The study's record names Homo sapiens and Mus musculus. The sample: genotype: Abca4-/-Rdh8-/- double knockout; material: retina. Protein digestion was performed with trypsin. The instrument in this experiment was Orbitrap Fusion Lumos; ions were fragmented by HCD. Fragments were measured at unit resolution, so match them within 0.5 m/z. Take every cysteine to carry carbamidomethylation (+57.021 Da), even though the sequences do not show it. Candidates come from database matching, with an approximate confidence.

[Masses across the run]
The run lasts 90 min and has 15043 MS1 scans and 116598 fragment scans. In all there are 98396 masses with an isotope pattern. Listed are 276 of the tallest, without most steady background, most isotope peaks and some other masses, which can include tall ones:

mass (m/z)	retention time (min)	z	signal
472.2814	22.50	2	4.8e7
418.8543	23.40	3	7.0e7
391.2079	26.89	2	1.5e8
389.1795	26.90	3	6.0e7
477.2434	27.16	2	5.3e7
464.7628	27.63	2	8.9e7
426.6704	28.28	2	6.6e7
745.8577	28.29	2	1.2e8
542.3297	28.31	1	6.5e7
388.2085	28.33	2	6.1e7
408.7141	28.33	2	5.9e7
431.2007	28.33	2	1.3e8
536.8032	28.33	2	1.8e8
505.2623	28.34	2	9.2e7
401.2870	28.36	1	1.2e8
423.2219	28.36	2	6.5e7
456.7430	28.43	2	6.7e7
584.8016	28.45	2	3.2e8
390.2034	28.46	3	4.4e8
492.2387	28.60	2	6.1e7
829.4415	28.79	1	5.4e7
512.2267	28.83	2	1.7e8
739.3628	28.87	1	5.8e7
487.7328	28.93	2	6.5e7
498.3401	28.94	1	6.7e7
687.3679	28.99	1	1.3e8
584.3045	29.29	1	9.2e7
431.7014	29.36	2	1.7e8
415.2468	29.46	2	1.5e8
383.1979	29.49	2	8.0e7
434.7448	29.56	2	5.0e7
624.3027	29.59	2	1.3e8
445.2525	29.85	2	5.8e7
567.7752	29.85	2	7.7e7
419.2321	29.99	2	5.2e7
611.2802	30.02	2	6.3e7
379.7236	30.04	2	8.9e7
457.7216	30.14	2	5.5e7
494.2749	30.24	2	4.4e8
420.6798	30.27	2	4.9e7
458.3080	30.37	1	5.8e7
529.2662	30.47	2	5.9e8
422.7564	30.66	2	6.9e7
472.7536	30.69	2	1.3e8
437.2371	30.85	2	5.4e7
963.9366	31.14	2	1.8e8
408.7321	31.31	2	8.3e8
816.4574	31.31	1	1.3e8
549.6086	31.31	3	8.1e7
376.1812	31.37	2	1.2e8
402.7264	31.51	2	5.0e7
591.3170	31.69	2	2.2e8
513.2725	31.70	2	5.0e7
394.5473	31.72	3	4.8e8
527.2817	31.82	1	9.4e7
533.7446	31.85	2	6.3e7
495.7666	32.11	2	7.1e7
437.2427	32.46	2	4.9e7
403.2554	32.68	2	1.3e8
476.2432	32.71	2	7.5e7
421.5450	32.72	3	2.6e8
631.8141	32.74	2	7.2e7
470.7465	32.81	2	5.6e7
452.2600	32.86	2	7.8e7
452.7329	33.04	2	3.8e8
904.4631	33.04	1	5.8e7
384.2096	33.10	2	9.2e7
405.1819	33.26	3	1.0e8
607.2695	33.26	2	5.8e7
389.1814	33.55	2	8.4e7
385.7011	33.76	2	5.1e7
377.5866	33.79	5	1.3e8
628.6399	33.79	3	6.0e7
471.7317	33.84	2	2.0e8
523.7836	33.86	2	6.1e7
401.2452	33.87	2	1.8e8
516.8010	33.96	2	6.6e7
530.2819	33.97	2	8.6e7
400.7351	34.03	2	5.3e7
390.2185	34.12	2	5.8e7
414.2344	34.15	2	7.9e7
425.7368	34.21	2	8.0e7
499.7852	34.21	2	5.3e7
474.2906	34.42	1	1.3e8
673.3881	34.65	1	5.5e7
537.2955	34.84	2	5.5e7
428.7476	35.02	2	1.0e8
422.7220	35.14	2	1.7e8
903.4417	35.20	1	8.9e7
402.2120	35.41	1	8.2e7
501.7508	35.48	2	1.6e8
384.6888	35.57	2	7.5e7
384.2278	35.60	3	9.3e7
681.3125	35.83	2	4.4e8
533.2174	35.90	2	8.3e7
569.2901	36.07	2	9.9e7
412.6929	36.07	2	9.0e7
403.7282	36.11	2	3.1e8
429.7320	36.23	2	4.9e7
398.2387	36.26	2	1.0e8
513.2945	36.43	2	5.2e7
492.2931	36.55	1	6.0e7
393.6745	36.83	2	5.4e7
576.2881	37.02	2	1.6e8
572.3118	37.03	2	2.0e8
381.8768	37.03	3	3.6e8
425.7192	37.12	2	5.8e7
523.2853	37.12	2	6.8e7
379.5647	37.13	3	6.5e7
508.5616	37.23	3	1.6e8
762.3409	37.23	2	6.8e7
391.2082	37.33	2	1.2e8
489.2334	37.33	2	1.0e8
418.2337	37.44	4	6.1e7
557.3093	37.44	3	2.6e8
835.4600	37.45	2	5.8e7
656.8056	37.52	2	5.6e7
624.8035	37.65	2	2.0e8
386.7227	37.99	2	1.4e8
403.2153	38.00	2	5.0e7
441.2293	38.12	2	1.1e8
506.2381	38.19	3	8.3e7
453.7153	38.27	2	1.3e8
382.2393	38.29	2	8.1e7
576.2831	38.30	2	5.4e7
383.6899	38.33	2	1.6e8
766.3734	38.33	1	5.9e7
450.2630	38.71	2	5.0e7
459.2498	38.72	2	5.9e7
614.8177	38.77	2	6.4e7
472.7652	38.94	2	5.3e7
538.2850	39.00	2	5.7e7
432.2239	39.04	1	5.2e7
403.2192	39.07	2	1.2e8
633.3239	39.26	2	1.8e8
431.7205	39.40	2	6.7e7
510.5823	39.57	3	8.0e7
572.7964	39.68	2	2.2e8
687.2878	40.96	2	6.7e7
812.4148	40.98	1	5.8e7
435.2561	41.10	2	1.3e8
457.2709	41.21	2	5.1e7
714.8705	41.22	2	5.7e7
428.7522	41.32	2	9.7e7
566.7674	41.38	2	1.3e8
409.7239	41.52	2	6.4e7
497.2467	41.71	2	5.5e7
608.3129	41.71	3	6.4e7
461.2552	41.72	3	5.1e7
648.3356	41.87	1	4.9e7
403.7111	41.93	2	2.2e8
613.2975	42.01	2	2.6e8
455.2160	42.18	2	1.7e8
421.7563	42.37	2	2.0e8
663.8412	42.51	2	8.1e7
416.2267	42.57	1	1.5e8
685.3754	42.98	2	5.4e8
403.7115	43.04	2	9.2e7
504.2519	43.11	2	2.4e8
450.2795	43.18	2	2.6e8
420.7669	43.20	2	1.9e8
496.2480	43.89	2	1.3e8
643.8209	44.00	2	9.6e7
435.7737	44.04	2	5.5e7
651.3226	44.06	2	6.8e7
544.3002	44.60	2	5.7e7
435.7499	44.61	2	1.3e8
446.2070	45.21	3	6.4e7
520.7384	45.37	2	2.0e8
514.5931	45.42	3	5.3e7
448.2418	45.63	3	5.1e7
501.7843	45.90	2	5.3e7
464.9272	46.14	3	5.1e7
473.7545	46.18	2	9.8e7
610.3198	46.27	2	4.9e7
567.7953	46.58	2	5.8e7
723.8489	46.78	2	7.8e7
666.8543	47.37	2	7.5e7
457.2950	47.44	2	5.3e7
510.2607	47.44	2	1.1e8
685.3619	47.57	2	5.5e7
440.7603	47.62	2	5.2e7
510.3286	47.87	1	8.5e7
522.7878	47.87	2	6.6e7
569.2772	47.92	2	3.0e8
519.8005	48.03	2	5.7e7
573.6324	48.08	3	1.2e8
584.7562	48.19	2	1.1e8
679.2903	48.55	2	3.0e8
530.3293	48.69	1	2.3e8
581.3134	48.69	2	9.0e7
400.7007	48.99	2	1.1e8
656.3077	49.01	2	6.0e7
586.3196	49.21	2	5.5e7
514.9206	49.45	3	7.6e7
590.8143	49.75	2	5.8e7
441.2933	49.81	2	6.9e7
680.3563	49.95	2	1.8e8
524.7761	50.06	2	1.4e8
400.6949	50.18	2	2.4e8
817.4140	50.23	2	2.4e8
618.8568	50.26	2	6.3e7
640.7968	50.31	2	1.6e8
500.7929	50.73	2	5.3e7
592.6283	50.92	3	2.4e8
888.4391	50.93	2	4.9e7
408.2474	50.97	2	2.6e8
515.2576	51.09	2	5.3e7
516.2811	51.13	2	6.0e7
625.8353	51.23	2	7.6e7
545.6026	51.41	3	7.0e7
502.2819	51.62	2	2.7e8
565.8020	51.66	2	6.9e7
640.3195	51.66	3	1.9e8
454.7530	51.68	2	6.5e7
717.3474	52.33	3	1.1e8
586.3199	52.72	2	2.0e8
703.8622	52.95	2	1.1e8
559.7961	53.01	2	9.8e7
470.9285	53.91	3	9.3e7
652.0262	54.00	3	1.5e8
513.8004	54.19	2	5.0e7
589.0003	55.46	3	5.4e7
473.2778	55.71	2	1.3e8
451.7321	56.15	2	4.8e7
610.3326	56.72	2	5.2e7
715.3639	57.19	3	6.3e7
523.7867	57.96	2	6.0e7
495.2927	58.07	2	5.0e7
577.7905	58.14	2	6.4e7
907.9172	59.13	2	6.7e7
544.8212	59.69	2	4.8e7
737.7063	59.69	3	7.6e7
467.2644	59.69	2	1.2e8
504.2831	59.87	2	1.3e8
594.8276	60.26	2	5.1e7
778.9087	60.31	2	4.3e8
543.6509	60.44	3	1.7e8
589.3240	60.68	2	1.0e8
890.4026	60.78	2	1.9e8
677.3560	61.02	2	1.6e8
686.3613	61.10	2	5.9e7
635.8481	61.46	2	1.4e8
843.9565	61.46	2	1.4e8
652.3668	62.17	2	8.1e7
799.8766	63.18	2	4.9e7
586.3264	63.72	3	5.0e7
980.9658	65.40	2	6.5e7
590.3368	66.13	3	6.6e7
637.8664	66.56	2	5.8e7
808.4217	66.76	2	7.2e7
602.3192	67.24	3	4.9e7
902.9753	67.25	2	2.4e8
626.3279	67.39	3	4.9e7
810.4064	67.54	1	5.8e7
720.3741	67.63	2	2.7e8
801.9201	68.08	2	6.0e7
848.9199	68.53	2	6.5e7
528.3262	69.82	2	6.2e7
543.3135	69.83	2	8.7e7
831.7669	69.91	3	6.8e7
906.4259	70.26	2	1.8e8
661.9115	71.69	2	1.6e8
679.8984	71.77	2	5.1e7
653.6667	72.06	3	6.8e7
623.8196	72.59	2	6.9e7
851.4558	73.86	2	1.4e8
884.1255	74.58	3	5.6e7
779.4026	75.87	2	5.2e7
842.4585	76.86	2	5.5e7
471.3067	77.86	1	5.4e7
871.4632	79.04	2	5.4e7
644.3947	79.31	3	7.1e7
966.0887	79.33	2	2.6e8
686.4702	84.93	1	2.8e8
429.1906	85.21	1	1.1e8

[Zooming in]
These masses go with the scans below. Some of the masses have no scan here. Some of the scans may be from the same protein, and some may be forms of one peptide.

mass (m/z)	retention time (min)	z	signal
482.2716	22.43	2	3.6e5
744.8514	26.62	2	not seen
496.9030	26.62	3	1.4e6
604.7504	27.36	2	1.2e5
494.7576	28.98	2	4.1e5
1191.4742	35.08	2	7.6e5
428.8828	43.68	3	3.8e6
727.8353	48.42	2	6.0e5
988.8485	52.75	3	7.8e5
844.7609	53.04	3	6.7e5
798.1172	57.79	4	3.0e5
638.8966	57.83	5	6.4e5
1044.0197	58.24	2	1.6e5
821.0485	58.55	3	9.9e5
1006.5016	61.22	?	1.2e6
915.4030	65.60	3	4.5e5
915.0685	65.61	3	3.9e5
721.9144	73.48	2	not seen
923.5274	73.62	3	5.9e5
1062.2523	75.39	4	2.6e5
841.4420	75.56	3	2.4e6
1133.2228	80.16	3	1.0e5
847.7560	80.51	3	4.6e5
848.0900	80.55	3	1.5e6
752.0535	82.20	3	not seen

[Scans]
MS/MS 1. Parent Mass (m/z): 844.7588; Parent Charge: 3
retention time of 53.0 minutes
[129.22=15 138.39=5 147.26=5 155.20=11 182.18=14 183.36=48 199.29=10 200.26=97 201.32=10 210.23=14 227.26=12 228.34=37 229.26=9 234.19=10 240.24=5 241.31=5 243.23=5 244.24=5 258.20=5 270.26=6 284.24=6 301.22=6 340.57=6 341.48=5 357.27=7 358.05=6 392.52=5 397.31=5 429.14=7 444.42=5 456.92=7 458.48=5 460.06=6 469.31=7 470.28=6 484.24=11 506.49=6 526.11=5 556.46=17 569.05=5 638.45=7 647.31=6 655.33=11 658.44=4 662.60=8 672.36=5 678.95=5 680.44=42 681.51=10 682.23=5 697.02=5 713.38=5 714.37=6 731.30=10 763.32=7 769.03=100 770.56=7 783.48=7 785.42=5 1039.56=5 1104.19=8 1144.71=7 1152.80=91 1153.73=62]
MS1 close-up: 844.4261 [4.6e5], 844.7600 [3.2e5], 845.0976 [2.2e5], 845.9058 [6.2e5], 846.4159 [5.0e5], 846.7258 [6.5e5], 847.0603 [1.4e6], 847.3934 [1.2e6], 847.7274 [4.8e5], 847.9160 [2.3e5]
Ion assignments:
129.22: y_1-H2O
147.26: y_1
199.29: y_3^2+
200.26: a_2
210.23: b_2-H2O
234.19: y_2
397.31: y_3
484.24: y_4
647.31: y_11^2+
655.33: b_7
680.44: y_6
681.51: y_6 isotope
697.02: y_12^2+
769.03: y_21^3+
783.48: b_8
1039.56: y_19^2+
1104.19: y_20^2+
1152.80: y_21^2+
Proposed peptides:
#1 QVPEGGSQVQEVLEDQKPVSYSK as its M+1 isotope | probable
Protein: NADH dehydrogenase (Ubiquinone) flavoprotein 3 (Ndufv3, Q91WP8)

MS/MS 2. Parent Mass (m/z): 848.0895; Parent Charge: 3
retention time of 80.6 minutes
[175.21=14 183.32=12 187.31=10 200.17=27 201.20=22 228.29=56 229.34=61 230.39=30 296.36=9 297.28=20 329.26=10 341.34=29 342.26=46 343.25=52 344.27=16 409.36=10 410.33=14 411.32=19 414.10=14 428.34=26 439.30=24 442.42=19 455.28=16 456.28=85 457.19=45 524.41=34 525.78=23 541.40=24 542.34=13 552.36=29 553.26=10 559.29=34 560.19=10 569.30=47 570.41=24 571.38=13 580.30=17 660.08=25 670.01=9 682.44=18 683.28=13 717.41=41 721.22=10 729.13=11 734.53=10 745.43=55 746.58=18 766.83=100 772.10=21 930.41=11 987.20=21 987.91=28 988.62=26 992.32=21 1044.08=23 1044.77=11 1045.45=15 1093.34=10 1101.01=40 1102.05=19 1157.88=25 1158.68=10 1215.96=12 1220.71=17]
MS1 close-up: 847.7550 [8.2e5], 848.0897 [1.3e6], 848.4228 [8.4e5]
Ion assignments:
175.21: y_1
342.26: b_3
439.30: b_4-NH3
456.28: b_4
541.40: a_5 or y_5-H2O
552.36: b_5-NH3
553.26: b_5-NH3 isotope
559.29: y_5
560.19: y_5 isotope
569.30: b_5
660.08: y_11^2+
682.44: b_6
717.41: y_12^2+
745.43: y_7
746.58: y_7 isotope
766.83: y_13^2+
1044.08: y_18^2+
1045.45: y_9
1101.01: y_19^2+
1157.88: y_20^2+
Proposed peptides:
#1 LDINLLDNVVN[Deamidated]CLYHGEGAQQR | likely
#2 LDINLLDNVVNCLYHGEGAQQR as its M+1 isotope | unlikely
Protein: Exportin-1 (Xpo1, Q6P5F9)

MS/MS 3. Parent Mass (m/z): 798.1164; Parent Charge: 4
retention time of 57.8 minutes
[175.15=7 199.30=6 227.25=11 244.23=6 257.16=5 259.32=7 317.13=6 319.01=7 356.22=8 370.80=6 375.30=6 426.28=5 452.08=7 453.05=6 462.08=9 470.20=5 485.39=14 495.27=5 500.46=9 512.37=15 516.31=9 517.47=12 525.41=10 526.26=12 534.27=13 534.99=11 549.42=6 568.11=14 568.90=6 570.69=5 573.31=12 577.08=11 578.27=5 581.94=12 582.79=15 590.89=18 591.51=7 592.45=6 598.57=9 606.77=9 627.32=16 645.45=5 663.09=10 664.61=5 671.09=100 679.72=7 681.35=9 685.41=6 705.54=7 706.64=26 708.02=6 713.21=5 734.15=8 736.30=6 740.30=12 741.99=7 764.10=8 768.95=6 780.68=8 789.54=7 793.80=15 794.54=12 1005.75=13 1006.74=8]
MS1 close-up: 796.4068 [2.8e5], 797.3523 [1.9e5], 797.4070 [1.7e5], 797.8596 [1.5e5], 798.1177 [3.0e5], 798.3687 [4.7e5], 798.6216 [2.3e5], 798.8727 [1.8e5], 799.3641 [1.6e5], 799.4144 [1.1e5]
Ion assignments:
175.15: y_1
370.80: y_6^2+
375.30: y_3
452.08: b_5
495.27: y_4-NH3
512.37: y_4
534.27: b_10^2+
549.42: y_9^2+
590.89: b_11^2+
606.77: y_10^2+
627.32: y_5
671.09: y_17^3+
681.35: b_7
740.30: y_6
793.80: parent-H2O^4+
794.54: y_20^3+
1005.75: y_17^2+
Proposed peptides:
#1 EAGHGTQKEEIPEEELAEDVEEIDHAER | confident
Protein: Plasma membrane calcium-transporting ATPase 1 (Atp2b1, G5E829)

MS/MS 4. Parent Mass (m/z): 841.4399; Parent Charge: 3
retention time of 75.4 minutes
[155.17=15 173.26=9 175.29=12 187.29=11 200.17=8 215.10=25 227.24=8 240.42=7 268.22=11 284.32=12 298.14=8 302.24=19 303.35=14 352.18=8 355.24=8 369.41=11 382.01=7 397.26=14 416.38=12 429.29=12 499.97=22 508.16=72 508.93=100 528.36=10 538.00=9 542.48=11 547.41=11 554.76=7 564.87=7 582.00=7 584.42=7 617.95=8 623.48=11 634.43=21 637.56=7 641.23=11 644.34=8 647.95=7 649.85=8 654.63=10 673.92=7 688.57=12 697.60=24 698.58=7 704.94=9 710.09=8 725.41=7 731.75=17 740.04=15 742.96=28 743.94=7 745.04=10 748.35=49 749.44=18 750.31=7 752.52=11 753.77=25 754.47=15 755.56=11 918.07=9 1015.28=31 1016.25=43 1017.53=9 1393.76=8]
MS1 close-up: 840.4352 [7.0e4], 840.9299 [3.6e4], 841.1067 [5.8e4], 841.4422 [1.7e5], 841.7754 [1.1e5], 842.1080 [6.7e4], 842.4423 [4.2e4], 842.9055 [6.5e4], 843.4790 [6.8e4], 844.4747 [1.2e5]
Ion assignments:
175.29: y_1
187.29: a_2
215.10: b_2
284.32: b_3-H2O
302.24: b_3
397.26: b_4-H2O
416.38: y_3
508.16: y_9^2+
528.36: b_5
547.41: y_4
564.87: y_10^2+
623.48: b_6-H2O
634.43: y_5
688.57: b_13-H2O^2+
697.60: b_13^2+
745.04: b_14-H2O^2+
748.35: y_6
749.44: y_6 isotope
1015.28: y_9
1393.76: b_13
Proposed peptides:
#1 VDSILLTHIGDDNLPGINSMLQR as its M+1 isotope | likely
#2 VDSILLTHIGDDN[Deamidated]LPGINSMLQR | unlikely
Protein: Microtubule-associated protein 1B (Map1b, P14873)

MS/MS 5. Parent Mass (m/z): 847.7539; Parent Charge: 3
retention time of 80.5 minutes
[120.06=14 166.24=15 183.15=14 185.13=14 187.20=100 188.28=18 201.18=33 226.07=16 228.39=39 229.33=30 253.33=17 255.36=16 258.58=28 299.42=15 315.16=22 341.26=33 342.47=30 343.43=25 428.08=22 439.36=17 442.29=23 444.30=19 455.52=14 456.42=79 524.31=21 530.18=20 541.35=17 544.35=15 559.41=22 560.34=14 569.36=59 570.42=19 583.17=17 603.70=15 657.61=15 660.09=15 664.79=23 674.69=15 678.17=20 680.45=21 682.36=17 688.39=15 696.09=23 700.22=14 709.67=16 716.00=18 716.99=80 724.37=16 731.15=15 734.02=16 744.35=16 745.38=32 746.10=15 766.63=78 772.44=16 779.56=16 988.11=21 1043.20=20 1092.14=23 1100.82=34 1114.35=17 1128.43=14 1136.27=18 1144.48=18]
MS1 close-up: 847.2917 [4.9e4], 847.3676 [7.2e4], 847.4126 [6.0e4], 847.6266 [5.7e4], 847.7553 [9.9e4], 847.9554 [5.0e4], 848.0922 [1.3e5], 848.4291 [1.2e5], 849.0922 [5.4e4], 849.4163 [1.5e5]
Ion assignments:
201.18: a_2
439.36: b_4-NH3
456.42: b_4
541.35: y_5-H2O or a_5
559.41: y_5
569.36: b_5
570.42: b_5 isotope
603.70: b_11-H2O^2+
660.09: y_11^2+
682.36: b_6
688.39: y_6
716.99: y_12^2+
745.38: y_7
766.63: y_13^2+
779.56: b_7-H2O
1100.82: y_19^2+
Proposed peptides:
#1 LDINLLDNVVNCLYHGEGAQQR | confident
Protein: Exportin-1 (Xpo1, Q6P5F9)

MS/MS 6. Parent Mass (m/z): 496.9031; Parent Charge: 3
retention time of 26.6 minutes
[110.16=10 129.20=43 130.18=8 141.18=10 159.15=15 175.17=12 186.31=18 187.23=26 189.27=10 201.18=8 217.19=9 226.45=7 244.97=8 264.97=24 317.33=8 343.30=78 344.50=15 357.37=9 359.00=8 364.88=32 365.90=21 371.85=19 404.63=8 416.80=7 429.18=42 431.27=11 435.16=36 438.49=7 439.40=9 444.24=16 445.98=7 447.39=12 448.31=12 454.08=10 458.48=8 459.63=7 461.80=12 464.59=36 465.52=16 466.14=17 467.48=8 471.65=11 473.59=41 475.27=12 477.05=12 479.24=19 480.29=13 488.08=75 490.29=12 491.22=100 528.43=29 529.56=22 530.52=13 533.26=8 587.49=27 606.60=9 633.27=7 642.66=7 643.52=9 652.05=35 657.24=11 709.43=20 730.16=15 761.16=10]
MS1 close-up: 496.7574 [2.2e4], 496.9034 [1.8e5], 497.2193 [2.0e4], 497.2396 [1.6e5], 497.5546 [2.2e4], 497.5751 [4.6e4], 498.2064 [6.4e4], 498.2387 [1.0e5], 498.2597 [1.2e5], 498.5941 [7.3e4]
Ion assignments:
159.15: a_2
175.17: y_1
187.23: b_2
264.97: y_5^2+
343.30: y_3
364.88: y_7^2+
416.80: b_8^2+
431.27: b_4
435.16: y_12^3+
466.14: y_9^2+
473.59: y_13^3+
491.22: parent-H2O^3+
528.43: y_5
587.49: y_11^2+
652.05: y_12^2+
709.43: y_13^2+
Proposed peptides:
#1 ADEDKSDAEGKPAR | confident
Protein: Transcription elongation factor A protein-like 5 (Tceal5, Q8CCT4)

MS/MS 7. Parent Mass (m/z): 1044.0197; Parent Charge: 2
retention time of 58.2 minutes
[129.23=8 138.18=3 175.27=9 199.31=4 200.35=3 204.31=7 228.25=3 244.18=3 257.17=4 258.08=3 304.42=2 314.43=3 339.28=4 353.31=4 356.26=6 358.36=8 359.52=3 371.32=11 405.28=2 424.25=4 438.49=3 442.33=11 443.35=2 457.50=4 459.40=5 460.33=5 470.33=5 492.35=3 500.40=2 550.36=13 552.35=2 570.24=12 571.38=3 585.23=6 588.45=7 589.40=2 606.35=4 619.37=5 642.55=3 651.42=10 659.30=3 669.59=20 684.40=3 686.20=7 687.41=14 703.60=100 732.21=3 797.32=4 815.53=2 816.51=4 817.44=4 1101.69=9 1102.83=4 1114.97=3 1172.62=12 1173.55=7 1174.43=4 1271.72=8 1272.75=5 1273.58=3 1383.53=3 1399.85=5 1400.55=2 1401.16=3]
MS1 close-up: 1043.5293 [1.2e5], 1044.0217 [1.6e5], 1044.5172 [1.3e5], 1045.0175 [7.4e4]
Ion assignments:
175.27: y_1
371.32: b_4-H2O
405.28: y_3
442.33: b_5-H2O
443.35: b_5-H2O isotope
460.33: b_5
492.35: y_4
570.24: b_6-H2O
606.35: y_5
669.59: b_7-H2O
687.41: b_7
703.60: y_6
815.53: b_8
816.51: y_7
1101.69: y_10
1102.83: y_10 isotope
1172.62: y_11
1173.55: y_11 isotope
1271.72: y_12
1272.75: y_12 isotope
1399.85: y_13
Proposed peptides:
#1 ETTGAQVQVAGDLLPNSTER as its M+1 isotope | probable
Protein: Poly(rC)-binding protein 4 (Pcbp4, P57724)

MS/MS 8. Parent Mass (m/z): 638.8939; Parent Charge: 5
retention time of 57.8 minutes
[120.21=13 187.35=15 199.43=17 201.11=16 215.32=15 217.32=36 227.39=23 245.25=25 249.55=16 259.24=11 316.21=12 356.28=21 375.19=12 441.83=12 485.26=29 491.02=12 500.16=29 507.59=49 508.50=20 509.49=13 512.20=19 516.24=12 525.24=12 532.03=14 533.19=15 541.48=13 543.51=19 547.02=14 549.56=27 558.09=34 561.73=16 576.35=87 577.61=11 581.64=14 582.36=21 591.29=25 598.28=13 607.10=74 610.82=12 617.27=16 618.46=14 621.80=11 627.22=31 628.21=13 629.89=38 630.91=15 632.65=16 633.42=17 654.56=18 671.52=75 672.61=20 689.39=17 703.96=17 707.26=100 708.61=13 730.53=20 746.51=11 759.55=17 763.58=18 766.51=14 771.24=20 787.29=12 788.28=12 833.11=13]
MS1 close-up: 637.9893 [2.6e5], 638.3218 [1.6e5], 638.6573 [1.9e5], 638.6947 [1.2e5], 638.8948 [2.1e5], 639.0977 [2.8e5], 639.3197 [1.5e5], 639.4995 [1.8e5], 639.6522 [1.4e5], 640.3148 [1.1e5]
Ion assignments:
201.11: b_2
375.19: y_3
512.20: y_4
607.10: y_10^2+
627.22: y_5
628.21: y_5 isotope
671.52: y_11^2+
703.96: b_13^2+
833.11: b_15^2+
Proposed peptides:
#1 EAGHGTQKEEIPEEELAEDVEEIDHAER as its M+1 isotope | possible
#2 EAGHGTQ[Deamidated]KEEIPEEELAEDVEEIDHAER | unlikely
Protein: Plasma membrane calcium-transporting ATPase 1 (Atp2b1, G5E829), if the peptide is right

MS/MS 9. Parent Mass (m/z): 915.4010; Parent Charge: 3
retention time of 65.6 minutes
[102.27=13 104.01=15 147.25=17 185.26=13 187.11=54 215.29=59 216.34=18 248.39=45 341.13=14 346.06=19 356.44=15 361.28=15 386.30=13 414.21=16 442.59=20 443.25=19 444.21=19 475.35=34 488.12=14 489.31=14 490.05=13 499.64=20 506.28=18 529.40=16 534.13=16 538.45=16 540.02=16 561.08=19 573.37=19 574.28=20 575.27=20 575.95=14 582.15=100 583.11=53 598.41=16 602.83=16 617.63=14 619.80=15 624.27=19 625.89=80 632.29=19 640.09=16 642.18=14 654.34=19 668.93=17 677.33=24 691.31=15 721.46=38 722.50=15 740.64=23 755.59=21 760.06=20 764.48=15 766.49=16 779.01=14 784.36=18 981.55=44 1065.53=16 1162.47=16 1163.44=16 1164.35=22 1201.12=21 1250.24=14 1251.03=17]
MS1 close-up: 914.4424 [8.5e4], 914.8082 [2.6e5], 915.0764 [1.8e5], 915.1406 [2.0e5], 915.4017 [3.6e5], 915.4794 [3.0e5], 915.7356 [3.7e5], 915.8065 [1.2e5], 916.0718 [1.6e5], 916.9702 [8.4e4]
Ion assignments:
104.01: M immonium
147.25: y_1
187.11: a_2
215.29: b_2
248.39: y_2
346.06: b_3
361.28: y_3
475.35: y_4
490.05: y_8^2+
574.28: y_5
582.15: y_10^2+
677.33: b_6
721.46: y_6
722.50: y_6 isotope
740.64: y_13^2+
1065.53: y_9
1162.47: y_10
Proposed peptides:
#1 DVMSDETNNEETESPSQEFVNITK as its M+1 isotope | likely
#2 DVMSDETNNEETESPSQ[Deamidated]EFVNITK | unlikely
Protein: Microtubule-associated protein 1B (Map1b, P14873), if the peptide is right

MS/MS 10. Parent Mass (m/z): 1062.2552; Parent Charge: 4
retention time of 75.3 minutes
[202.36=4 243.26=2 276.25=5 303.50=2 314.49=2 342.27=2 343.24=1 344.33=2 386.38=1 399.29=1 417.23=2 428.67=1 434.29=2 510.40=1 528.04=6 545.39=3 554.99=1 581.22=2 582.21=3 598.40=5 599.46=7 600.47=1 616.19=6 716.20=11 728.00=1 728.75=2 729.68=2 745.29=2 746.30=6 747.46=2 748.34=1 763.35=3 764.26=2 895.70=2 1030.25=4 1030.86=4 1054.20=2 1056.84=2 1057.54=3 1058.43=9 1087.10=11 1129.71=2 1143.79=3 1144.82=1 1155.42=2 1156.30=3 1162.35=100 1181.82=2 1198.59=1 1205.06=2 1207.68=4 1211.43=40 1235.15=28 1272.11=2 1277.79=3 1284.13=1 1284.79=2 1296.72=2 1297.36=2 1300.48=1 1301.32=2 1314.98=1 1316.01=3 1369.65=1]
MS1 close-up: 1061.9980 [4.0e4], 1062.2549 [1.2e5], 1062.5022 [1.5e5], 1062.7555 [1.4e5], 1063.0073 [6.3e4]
Ion assignments:
202.36: b_2
276.25: y_2
417.23: b_5
545.39: b_6
598.40: b_7-H2O
599.46: b_7-NH3
600.47: b_7-NH3 isotope
616.19: b_7
716.20: y_13^2+
745.29: b_8-H2O
763.35: b_8
1030.86: y_19^2+
1087.10: y_20^2+ or y_28^3+
1143.79: y_21^2+
1162.35: y_30^3+ or b_21-H2O^2+
1207.68: y_22^2+
1296.72: y_34^3+
Proposed peptides:
#1 SNTGGQAFPQCVFDHWQILPGDPFDN[Deamidated]SSRPSQVVAETR | unlikely
#2 SNTGGQAFPQCVFDHWQILPGDPFDNSSRPSQ[Deamidated]VVAETR | unlikely
#3 SNTGGQAFPQCVFDHWQILPGDPFDNSSRPSQVVAETR as its M+1 isotope | unlikely
Protein: Elongation factor 2 (Eef2, P58252), if the peptide is right

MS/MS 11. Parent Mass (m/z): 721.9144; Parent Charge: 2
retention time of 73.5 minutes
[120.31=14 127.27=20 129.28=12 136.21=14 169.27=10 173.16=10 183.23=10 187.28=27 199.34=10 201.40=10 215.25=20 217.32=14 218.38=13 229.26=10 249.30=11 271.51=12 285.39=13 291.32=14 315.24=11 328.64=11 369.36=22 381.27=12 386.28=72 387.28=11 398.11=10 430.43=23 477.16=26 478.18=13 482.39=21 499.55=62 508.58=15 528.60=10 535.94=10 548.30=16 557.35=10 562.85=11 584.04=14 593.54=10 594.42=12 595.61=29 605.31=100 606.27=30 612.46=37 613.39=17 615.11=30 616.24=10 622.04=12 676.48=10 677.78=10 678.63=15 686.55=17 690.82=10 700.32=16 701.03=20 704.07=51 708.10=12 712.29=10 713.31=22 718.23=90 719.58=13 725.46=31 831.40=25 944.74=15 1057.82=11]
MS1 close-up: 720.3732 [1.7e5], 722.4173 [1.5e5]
Ion assignments:
187.28: a_2 or y_2-NH3
215.25: b_2
291.32: y_3
386.28: b_3
387.28: b_3 isotope
477.16: y_5
482.39: b_4-NH3
499.55: b_4
548.30: y_6
594.42: b_5-H2O
605.31: y_7
606.27: y_7 isotope
612.46: b_5
613.39: b_5 isotope
615.11: y_12^2+
718.23: y_8
725.46: b_6
831.40: y_9
944.74: y_10
1057.82: y_11
Proposed peptides:
#1 DVK[Carbamyl]LLLLGAGESGK | probable
Protein: Guanine nucleotide-binding protein G(o) subunit alpha (Gnao1, P18872)

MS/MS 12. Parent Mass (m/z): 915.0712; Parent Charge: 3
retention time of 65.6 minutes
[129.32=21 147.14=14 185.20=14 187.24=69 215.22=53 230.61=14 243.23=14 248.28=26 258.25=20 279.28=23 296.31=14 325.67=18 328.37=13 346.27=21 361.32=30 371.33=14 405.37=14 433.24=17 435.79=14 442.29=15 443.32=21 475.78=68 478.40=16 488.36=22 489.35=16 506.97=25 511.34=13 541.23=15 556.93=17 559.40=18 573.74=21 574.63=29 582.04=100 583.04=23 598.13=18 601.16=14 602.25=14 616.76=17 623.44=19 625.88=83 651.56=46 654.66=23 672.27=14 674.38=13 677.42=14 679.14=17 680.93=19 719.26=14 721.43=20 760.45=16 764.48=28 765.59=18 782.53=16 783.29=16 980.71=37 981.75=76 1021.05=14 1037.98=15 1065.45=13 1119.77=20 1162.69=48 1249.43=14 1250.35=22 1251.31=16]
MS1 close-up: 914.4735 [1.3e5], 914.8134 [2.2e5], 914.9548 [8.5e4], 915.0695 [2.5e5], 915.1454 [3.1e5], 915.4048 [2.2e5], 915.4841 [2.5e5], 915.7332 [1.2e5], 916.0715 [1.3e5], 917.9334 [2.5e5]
Ion assignments:
147.14: y_1
187.24: a_2
215.22: b_2
248.28: y_2
346.27: b_3
361.32: y_3
433.24: b_4
582.04: y_10^2+
674.38: b_12-H2O^2+
677.42: b_6
721.43: y_6
760.45: b_7-H2O
782.53: b_14-H2O^2+
1162.69: y_10
Proposed peptides:
#1 DVMSDETNNEETESPSQEFVNITK | confident
Protein: Microtubule-associated protein 1B (Map1b, P14873)

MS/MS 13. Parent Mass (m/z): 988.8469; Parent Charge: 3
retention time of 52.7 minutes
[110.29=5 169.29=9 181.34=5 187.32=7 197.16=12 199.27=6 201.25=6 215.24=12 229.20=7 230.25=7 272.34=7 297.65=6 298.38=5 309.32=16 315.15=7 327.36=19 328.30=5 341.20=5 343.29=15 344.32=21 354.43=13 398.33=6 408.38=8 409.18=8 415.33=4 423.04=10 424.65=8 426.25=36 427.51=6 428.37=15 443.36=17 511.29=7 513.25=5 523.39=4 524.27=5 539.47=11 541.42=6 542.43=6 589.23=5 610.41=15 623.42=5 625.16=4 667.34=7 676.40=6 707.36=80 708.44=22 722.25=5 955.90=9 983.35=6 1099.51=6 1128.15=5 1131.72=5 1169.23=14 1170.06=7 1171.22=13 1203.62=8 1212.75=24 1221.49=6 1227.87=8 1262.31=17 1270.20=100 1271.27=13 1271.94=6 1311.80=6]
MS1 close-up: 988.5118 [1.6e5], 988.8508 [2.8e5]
Ion assignments:
169.29: a_2
197.16: b_2
272.34: y_2
343.29: y_3
354.43: y_7^2+
423.04: y_8^2+
426.25: b_4
513.25: y_5
523.39: b_5
610.41: y_6
707.36: y_7
708.44: y_7 isotope
955.90: y_28^3+
1131.72: y_11
1169.23: b_23-H2O^2+
1171.22: y_23^2+
1212.75: y_24-H2O^2+
1262.31: b_25^2+
1270.20: y_25^2+
1311.80: b_26^2+
Proposed peptides:
#1 VPTQPTSGPVPTTQ[Deamidated]IQEASAEHPPAVAPR | unlikely
#2 VPTQPTSGPVPTTQIQ[Deamidated]EASAEHPPAVAPR | unlikely
#3 VPTQPTSGPVPTTQIQEASAEHPPAVAPR as its M+1 isotope | unlikely
Protein: NADH dehydrogenase (Ubiquinone) flavoprotein 3 (Ndufv3, Q91WP8), if the peptide is right

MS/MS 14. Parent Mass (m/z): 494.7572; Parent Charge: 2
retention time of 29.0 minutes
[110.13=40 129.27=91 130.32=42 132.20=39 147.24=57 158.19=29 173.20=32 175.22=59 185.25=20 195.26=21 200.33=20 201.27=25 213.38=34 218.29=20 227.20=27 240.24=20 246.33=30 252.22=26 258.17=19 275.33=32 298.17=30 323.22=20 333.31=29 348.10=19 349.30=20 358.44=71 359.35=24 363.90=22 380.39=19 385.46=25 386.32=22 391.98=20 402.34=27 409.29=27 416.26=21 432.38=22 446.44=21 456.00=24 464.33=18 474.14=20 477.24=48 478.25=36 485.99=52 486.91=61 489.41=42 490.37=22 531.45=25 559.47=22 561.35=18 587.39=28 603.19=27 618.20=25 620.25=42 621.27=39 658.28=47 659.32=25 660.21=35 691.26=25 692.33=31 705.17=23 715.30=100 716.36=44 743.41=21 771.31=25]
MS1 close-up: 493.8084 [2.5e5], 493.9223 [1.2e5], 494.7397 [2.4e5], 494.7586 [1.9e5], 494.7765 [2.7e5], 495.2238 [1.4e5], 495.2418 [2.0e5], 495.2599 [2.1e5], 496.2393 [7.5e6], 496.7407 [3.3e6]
Ion assignments:
129.27: y_1-H2O
147.24: y_1
200.33: y_2-H2O
201.27: y_2-NH3
218.29: y_2
240.24: b_2-NH3
252.22: y_5^2+
275.33: y_3
485.99: parent-H2O^2+
771.31: b_7
Proposed peptides:
#1 QKNDVEGAK | probable
Protein: Coiled-coil and C2 domain-containing protein 1A (Cc2d1a, Q8K1A6)

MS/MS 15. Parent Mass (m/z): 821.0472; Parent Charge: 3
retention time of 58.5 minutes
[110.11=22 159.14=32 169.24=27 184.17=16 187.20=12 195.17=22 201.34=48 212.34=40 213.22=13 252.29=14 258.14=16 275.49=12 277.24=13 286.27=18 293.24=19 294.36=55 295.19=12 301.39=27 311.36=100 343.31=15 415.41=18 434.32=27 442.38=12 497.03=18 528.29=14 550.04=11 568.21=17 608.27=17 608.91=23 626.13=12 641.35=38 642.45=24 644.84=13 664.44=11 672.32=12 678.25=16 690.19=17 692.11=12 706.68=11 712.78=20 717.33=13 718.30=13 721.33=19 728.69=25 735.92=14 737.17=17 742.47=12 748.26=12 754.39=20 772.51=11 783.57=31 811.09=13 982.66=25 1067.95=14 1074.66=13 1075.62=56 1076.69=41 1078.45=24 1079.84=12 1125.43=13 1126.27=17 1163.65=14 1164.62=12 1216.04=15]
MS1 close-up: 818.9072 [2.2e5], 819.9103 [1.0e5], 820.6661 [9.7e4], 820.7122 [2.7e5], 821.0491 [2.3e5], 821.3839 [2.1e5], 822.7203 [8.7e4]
Ion assignments:
110.11: H immonium
159.14: W immonium
184.17: a_2
195.17: b_2-NH3
212.34: b_2
275.49: y_4^2+
286.27: y_2-NH3
293.24: b_3-H2O
311.36: b_3
434.32: y_3
608.27: y_10^2+
678.25: y_5
690.19: y_11^2+
692.11: b_11^2+
982.66: y_16^2+
1075.62: y_17^2+
1078.45: y_9
1079.84: b_18^2+
1125.43: y_18^2+
Proposed peptides:
#1 NPVWNETLQYHGITEEDMQR as its M+1 isotope | likely
#2 NPVWNETLQ[Deamidated]YHGITEEDMQR | unlikely
Protein: Rabphilin-3A (Rph3a, P47708)

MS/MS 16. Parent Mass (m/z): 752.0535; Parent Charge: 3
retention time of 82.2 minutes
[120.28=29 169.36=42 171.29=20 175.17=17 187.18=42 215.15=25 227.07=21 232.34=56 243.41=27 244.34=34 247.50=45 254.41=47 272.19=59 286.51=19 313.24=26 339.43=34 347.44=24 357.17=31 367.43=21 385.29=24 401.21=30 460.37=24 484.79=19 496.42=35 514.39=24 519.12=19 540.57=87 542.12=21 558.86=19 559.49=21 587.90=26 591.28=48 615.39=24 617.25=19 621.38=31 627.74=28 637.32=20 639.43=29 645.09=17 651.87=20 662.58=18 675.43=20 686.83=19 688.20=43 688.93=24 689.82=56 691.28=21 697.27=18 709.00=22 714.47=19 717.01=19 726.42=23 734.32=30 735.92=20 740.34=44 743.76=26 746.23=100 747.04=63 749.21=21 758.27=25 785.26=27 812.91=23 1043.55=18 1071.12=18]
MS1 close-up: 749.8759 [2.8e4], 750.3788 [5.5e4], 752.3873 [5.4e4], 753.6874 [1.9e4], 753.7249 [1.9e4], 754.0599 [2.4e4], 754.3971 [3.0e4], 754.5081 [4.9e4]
Ion assignments:
171.29: b_2
175.17: y_1
215.15: y_2-NH3
232.34: y_2
244.34: a_3
272.19: b_3
385.29: b_4
401.21: y_7^2+
460.37: y_4
514.39: b_5
559.49: y_5
591.28: y_10^2+
615.39: b_6
688.20: y_6
746.23: parent-H2O^3+
785.26: y_13^2+
1043.55: y_9
1071.12: y_19^2+
Proposed peptides:
#1 LGTLETACEVHEILEVLDGR | confident
Protein: Coiled-coil and C2 domain-containing protein 1A (Cc2d1a, Q8K1A6)

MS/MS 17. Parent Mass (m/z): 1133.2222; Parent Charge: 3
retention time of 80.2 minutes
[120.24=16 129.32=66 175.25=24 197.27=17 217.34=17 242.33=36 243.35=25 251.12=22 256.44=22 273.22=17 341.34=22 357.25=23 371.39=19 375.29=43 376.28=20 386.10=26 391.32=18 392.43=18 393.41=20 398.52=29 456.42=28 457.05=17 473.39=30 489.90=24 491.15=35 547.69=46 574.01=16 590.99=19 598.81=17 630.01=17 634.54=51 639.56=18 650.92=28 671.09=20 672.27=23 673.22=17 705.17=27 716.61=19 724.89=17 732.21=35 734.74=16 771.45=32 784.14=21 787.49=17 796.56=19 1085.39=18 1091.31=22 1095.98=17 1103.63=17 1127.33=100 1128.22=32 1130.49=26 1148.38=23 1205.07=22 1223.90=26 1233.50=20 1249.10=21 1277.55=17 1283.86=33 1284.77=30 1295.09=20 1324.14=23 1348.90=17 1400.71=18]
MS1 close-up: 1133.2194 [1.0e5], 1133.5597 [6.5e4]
Ion assignments:
120.24: F immonium
175.25: y_1
242.33: b_2
341.34: b_3
357.25: y_3-H2O
375.29: y_3
456.42: b_4
473.39: y_4-NH3
547.69: y_5
634.54: y_6
639.56: y_11^2+
732.21: b_6
771.45: y_7
796.56: y_14^2+
1095.98: y_29^3+
1103.63: b_10
1127.33: parent-H2O^3+
1130.49: y_10
1148.38: y_20^2+
1205.07: y_21^2+
1233.50: y_22^2+
1249.10: b_22^2+
1277.55: y_11
1283.86: y_23^2+
1348.90: y_12
Proposed peptides:
#1 IKVDEFVTGNLSFDQIN[Deamidated]QAFDLMHSGDSIR | unlikely
#2 IKVDEFVTGNLSFDQINQ[Deamidated]AFDLMHSGDSIR | unlikely
#3 IKVDEFVTGNLSFDQ[Deamidated]INQAFDLMHSGDSIR | unlikely
#4 IKVDEFVTGNLSFDQINQAFDLMHSGDSIR as its M+1 isotope | unlikely
Protein: Alcohol dehydrogenase class-3 (Adh5, P28474)

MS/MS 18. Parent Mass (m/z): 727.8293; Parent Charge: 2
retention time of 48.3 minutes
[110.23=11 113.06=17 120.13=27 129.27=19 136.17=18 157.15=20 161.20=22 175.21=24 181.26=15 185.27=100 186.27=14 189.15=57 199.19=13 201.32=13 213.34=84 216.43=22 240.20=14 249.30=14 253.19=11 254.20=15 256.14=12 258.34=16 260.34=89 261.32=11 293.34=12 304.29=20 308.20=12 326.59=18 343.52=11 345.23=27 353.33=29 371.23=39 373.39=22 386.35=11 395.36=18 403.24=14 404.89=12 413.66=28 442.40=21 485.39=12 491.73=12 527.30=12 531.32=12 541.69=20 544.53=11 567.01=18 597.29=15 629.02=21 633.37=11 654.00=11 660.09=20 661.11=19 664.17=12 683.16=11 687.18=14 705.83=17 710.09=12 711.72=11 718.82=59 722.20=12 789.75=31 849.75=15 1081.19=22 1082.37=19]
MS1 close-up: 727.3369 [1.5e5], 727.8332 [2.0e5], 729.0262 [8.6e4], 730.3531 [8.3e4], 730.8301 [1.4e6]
Ion assignments:
136.17: Y immonium
157.15: y_1-H2O
161.20: a_2
175.21: y_1
189.15: b_2
260.34: b_3
304.29: y_2
345.23: a_4
373.39: b_4
386.35: y_3-NH3 or y_6-H2O^2+
395.36: y_6^2+
403.24: y_3
531.32: y_4
633.37: y_10^2+
718.82: parent-H2O^2+
789.75: y_6
Proposed peptides:
#1 GMALYEEEQVER as its M+1 isotope | likely
#2 GMALYEEEQ[Deamidated]VER | unlikely
Protein: Rabphilin-3A (Rph3a, P47708), if the peptide is right

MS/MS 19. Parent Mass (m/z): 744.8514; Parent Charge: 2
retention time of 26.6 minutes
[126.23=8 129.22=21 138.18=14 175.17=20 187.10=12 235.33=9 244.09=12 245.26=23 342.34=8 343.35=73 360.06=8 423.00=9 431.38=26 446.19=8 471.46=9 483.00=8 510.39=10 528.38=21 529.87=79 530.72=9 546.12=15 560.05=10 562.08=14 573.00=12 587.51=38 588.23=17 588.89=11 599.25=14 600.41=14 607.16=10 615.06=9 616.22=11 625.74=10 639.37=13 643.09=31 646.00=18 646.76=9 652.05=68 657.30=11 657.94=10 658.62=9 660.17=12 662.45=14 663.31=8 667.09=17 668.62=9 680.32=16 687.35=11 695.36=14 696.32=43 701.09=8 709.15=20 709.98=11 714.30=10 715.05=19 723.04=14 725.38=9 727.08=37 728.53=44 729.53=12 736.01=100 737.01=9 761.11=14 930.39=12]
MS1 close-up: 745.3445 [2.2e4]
The same neutral mass as scan 6, in a different charge state and at about the same time. Recurring here: that scan's b_2, b_4, y_1, y_3, y_5, y_11^2+ and y_12^2+.
Ion assignments:
175.17: y_1
187.10: b_2
343.35: y_3
431.38: b_4
471.46: y_4
510.39: y_5-H2O
528.38: y_5
529.87: y_10^2+
587.51: y_11^2+
639.37: y_6-H2O
643.09: y_12-H2O^2+
652.05: y_12^2+
657.30: y_6
728.53: y_7
729.53: y_7 isotope
736.01: parent-H2O^2+
930.39: y_9
Proposed peptides:
#1 ADEDKSDAEGKPAR | confident
Protein: Transcription elongation factor A protein-like 5 (Tceal5, Q8CCT4)

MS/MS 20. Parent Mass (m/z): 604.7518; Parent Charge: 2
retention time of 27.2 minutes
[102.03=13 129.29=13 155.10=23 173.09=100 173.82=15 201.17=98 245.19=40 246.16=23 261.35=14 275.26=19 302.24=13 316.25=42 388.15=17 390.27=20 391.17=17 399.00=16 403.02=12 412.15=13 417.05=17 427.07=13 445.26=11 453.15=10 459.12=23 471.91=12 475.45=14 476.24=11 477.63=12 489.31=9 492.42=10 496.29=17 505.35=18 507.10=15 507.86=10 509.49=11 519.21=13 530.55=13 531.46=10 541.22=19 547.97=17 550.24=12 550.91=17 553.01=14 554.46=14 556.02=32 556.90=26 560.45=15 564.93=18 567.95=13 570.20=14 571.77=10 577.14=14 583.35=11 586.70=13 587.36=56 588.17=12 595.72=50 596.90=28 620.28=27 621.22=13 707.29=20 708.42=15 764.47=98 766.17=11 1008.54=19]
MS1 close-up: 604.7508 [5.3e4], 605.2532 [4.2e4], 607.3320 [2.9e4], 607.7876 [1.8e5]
Ion assignments:
173.09: a_2
201.17: b_2
261.35: y_3
316.25: b_3
390.27: y_4
427.07: b_4-H2O
445.26: b_4
519.21: y_5
595.72: parent-H2O^2+
620.28: y_6
621.22: y_6 isotope
707.29: y_7
764.47: y_8
1008.54: y_10
Proposed peptides:
#1 AEDEGSTEEGGK | confident
Protein: Transcription elongation factor A protein-like 5 (Tceal5, Q8CCT4)

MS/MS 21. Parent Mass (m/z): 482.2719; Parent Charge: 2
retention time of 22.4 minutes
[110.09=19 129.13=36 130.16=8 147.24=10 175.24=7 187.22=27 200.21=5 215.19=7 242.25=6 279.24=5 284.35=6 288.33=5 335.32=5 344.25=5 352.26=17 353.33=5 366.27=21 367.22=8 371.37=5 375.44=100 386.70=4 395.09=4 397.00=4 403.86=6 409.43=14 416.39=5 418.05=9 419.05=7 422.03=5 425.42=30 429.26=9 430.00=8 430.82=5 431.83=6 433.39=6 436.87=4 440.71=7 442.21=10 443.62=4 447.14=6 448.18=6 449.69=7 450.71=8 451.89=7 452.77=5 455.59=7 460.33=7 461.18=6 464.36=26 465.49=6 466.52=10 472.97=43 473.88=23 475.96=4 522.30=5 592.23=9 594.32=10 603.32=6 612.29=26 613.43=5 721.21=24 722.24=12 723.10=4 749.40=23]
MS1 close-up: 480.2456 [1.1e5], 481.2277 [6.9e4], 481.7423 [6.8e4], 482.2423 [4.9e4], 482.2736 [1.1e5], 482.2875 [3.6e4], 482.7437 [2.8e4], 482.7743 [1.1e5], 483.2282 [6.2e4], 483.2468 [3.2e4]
Ion assignments:
110.09: H immonium
129.13: y_1-H2O
147.24: y_1
187.22: a_2
215.19: b_2
284.35: y_2
352.26: b_3
371.37: y_3
375.44: y_7^2+
409.43: b_4 or b_8^2+
442.21: y_4
472.97: parent-H2O^2+
522.30: b_5
594.32: y_6-H2O
612.29: y_6
613.43: y_6 isotope
749.40: y_7
Proposed peptides:
#1 TIHGLASHK | confident
Protein: Ensconsin (Map7, O88735)

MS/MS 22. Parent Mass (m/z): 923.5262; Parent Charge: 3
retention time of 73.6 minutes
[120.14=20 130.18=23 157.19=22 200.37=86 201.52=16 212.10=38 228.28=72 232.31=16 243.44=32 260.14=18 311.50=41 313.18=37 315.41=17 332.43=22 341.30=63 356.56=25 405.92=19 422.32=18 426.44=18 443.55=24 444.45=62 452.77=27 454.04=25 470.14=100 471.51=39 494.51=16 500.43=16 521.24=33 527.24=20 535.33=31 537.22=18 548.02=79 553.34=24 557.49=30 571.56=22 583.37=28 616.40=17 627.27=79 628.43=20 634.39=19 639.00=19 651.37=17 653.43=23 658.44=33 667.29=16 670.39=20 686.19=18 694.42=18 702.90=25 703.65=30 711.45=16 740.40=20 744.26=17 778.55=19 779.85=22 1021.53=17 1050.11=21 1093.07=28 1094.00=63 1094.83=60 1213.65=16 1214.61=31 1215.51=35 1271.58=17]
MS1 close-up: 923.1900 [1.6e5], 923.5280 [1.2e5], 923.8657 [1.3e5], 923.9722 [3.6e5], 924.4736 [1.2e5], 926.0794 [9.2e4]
Ion assignments:
130.18: y_1-NH3
200.37: a_2 or y_2-H2O
228.28: b_2
313.18: a_3
315.41: y_3
341.30: b_3
443.55: y_4
470.14: b_4
548.02: y_11^2+
583.37: b_5
627.27: y_6
628.43: y_6 isotope
653.43: b_6-NH3
670.39: b_6
702.90: y_14^2+
740.40: y_7
1021.53: y_20^2+
1093.07: y_22^2+
1214.61: y_24^2+
Proposed peptides:
#1 NLLEISGPETVPLPNVPSVALPSKPAK as its M+1 isotope | possible
#2 NLLEISGPETVPLPN[Deamidated]VPSVALPSKPAK | unlikely
Protein: Charged multivesicular body protein 4b (Chmp4b, Q9D8B3), if the peptide is right

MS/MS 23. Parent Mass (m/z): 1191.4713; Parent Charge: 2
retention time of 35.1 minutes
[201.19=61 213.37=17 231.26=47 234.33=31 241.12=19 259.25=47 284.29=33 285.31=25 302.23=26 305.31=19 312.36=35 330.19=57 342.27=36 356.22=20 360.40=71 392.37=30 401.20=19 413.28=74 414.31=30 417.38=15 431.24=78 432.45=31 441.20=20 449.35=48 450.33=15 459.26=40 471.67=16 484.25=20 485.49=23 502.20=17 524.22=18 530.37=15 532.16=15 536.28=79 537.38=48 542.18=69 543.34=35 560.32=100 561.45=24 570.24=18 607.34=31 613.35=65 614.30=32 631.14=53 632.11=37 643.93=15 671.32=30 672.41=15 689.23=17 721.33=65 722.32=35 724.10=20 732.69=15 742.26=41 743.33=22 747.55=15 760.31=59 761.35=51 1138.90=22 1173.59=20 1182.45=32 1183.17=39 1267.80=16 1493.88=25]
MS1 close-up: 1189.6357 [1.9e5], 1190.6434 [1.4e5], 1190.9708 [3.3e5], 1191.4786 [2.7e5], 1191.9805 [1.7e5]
Ion assignments:
201.19: b_2
234.33: y_2
284.29: b_3-H2O
302.23: b_3
305.31: y_3
392.37: y_4
413.28: b_4-H2O
431.24: b_4
449.35: y_5
450.33: y_5 isotope
532.16: a_5
536.28: y_6
542.18: b_5-H2O
560.32: b_5
561.45: b_5 isotope
607.34: y_7
613.35: b_6-H2O
614.30: b_6-H2O isotope
631.14: b_6
742.26: b_7-H2O
743.33: b_7-H2O isotope
747.55: y_15^2+
760.31: b_7
1182.45: parent-H2O^2+
Proposed peptides:
#1 AETEEAEEPEEDGEDN[Deamidated]ASGSASK | likely
#2 AETEEAEEPEEDGEDNASGSASK as its M+1 isotope | unlikely
Protein: Microtubule-associated protein 1B (Map1b, P14873)

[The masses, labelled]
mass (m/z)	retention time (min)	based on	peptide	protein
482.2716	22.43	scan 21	TIHGLASHK	Map7
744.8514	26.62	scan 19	ADEDKSDAEGKPAR	Tceal5
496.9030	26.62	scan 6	ADEDKSDAEGKPAR	Tceal5
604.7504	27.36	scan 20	AEDEGSTEEGGK	Tceal5
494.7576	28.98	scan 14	QKNDVEGAK	Cc2d1a
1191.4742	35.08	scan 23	AETEEAEEPEEDGEDN[Deamidated]ASGSASK (uncertain)	Map1b
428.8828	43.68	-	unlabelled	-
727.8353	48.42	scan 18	GMALYEEEQVER as its M+1 isotope (uncertain)	Rph3a, if the peptide is right
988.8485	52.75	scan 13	VPTQPTSGPVPTTQ[Deamidated]IQEASAEHPPAVAPR (only a guess)	Ndufv3, if the peptide is right
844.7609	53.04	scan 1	QVPEGGSQVQEVLEDQKPVSYSK as its M+1 isotope	Ndufv3
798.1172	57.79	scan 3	EAGHGTQKEEIPEEELAEDVEEIDHAER	Atp2b1
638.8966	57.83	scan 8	EAGHGTQKEEIPEEELAEDVEEIDHAER as its M+1 isotope (uncertain)	Atp2b1, if the peptide is right
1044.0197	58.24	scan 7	ETTGAQVQVAGDLLPNSTER as its M+1 isotope	Pcbp4
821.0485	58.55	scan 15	NPVWNETLQYHGITEEDMQR as its M+1 isotope (uncertain)	Rph3a
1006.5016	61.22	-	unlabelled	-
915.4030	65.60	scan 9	DVMSDETNNEETESPSQEFVNITK as its M+1 isotope (uncertain)	Map1b, if the peptide is right
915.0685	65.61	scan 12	DVMSDETNNEETESPSQEFVNITK	Map1b
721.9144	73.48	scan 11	DVK[Carbamyl]LLLLGAGESGK	Gnao1
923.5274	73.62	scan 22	NLLEISGPETVPLPNVPSVALPSKPAK as its M+1 isotope (only a guess)	Chmp4b, if the peptide is right
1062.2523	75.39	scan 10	SNTGGQAFPQCVFDHWQILPGDPFDN[Deamidated]SSRPSQVVAETR (only a guess)	Eef2, if the peptide is right
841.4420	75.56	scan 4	VDSILLTHIGDDNLPGINSMLQR as its M+1 isotope (uncertain)	Map1b
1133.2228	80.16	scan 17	IKVDEFVTGNLSFDQIN[Deamidated]QAFDLMHSGDSIR (modification uncertain)	Adh5
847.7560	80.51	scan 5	LDINLLDNVVNCLYHGEGAQQR	Xpo1
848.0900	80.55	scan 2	LDINLLDNVVN[Deamidated]CLYHGEGAQQR (modification uncertain)	Xpo1
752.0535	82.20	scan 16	LGTLETACEVHEILEVLDGR	Cc2d1a

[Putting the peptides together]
- Scans 4, 12 and 23: 3 peptides of Microtubule-associated protein 1B (Map1b, P14873). These scans cover residues 304-326, 943-965 and 1138-1161 of its 2464 residues. Scan 9 may belong here too.
- Scans 6, 19 and 20: 2 peptides of Transcription elongation factor A protein-like 5 (Tceal5, Q8CCT4). These scans cover residues 18-43 of its 200 residues.
- Scans 14 and 16: 2 peptides of Coiled-coil and C2 domain-containing protein 1A (Cc2d1a, Q8K1A6). These scans cover residues 506-514 and 751-770 of its 943 residues.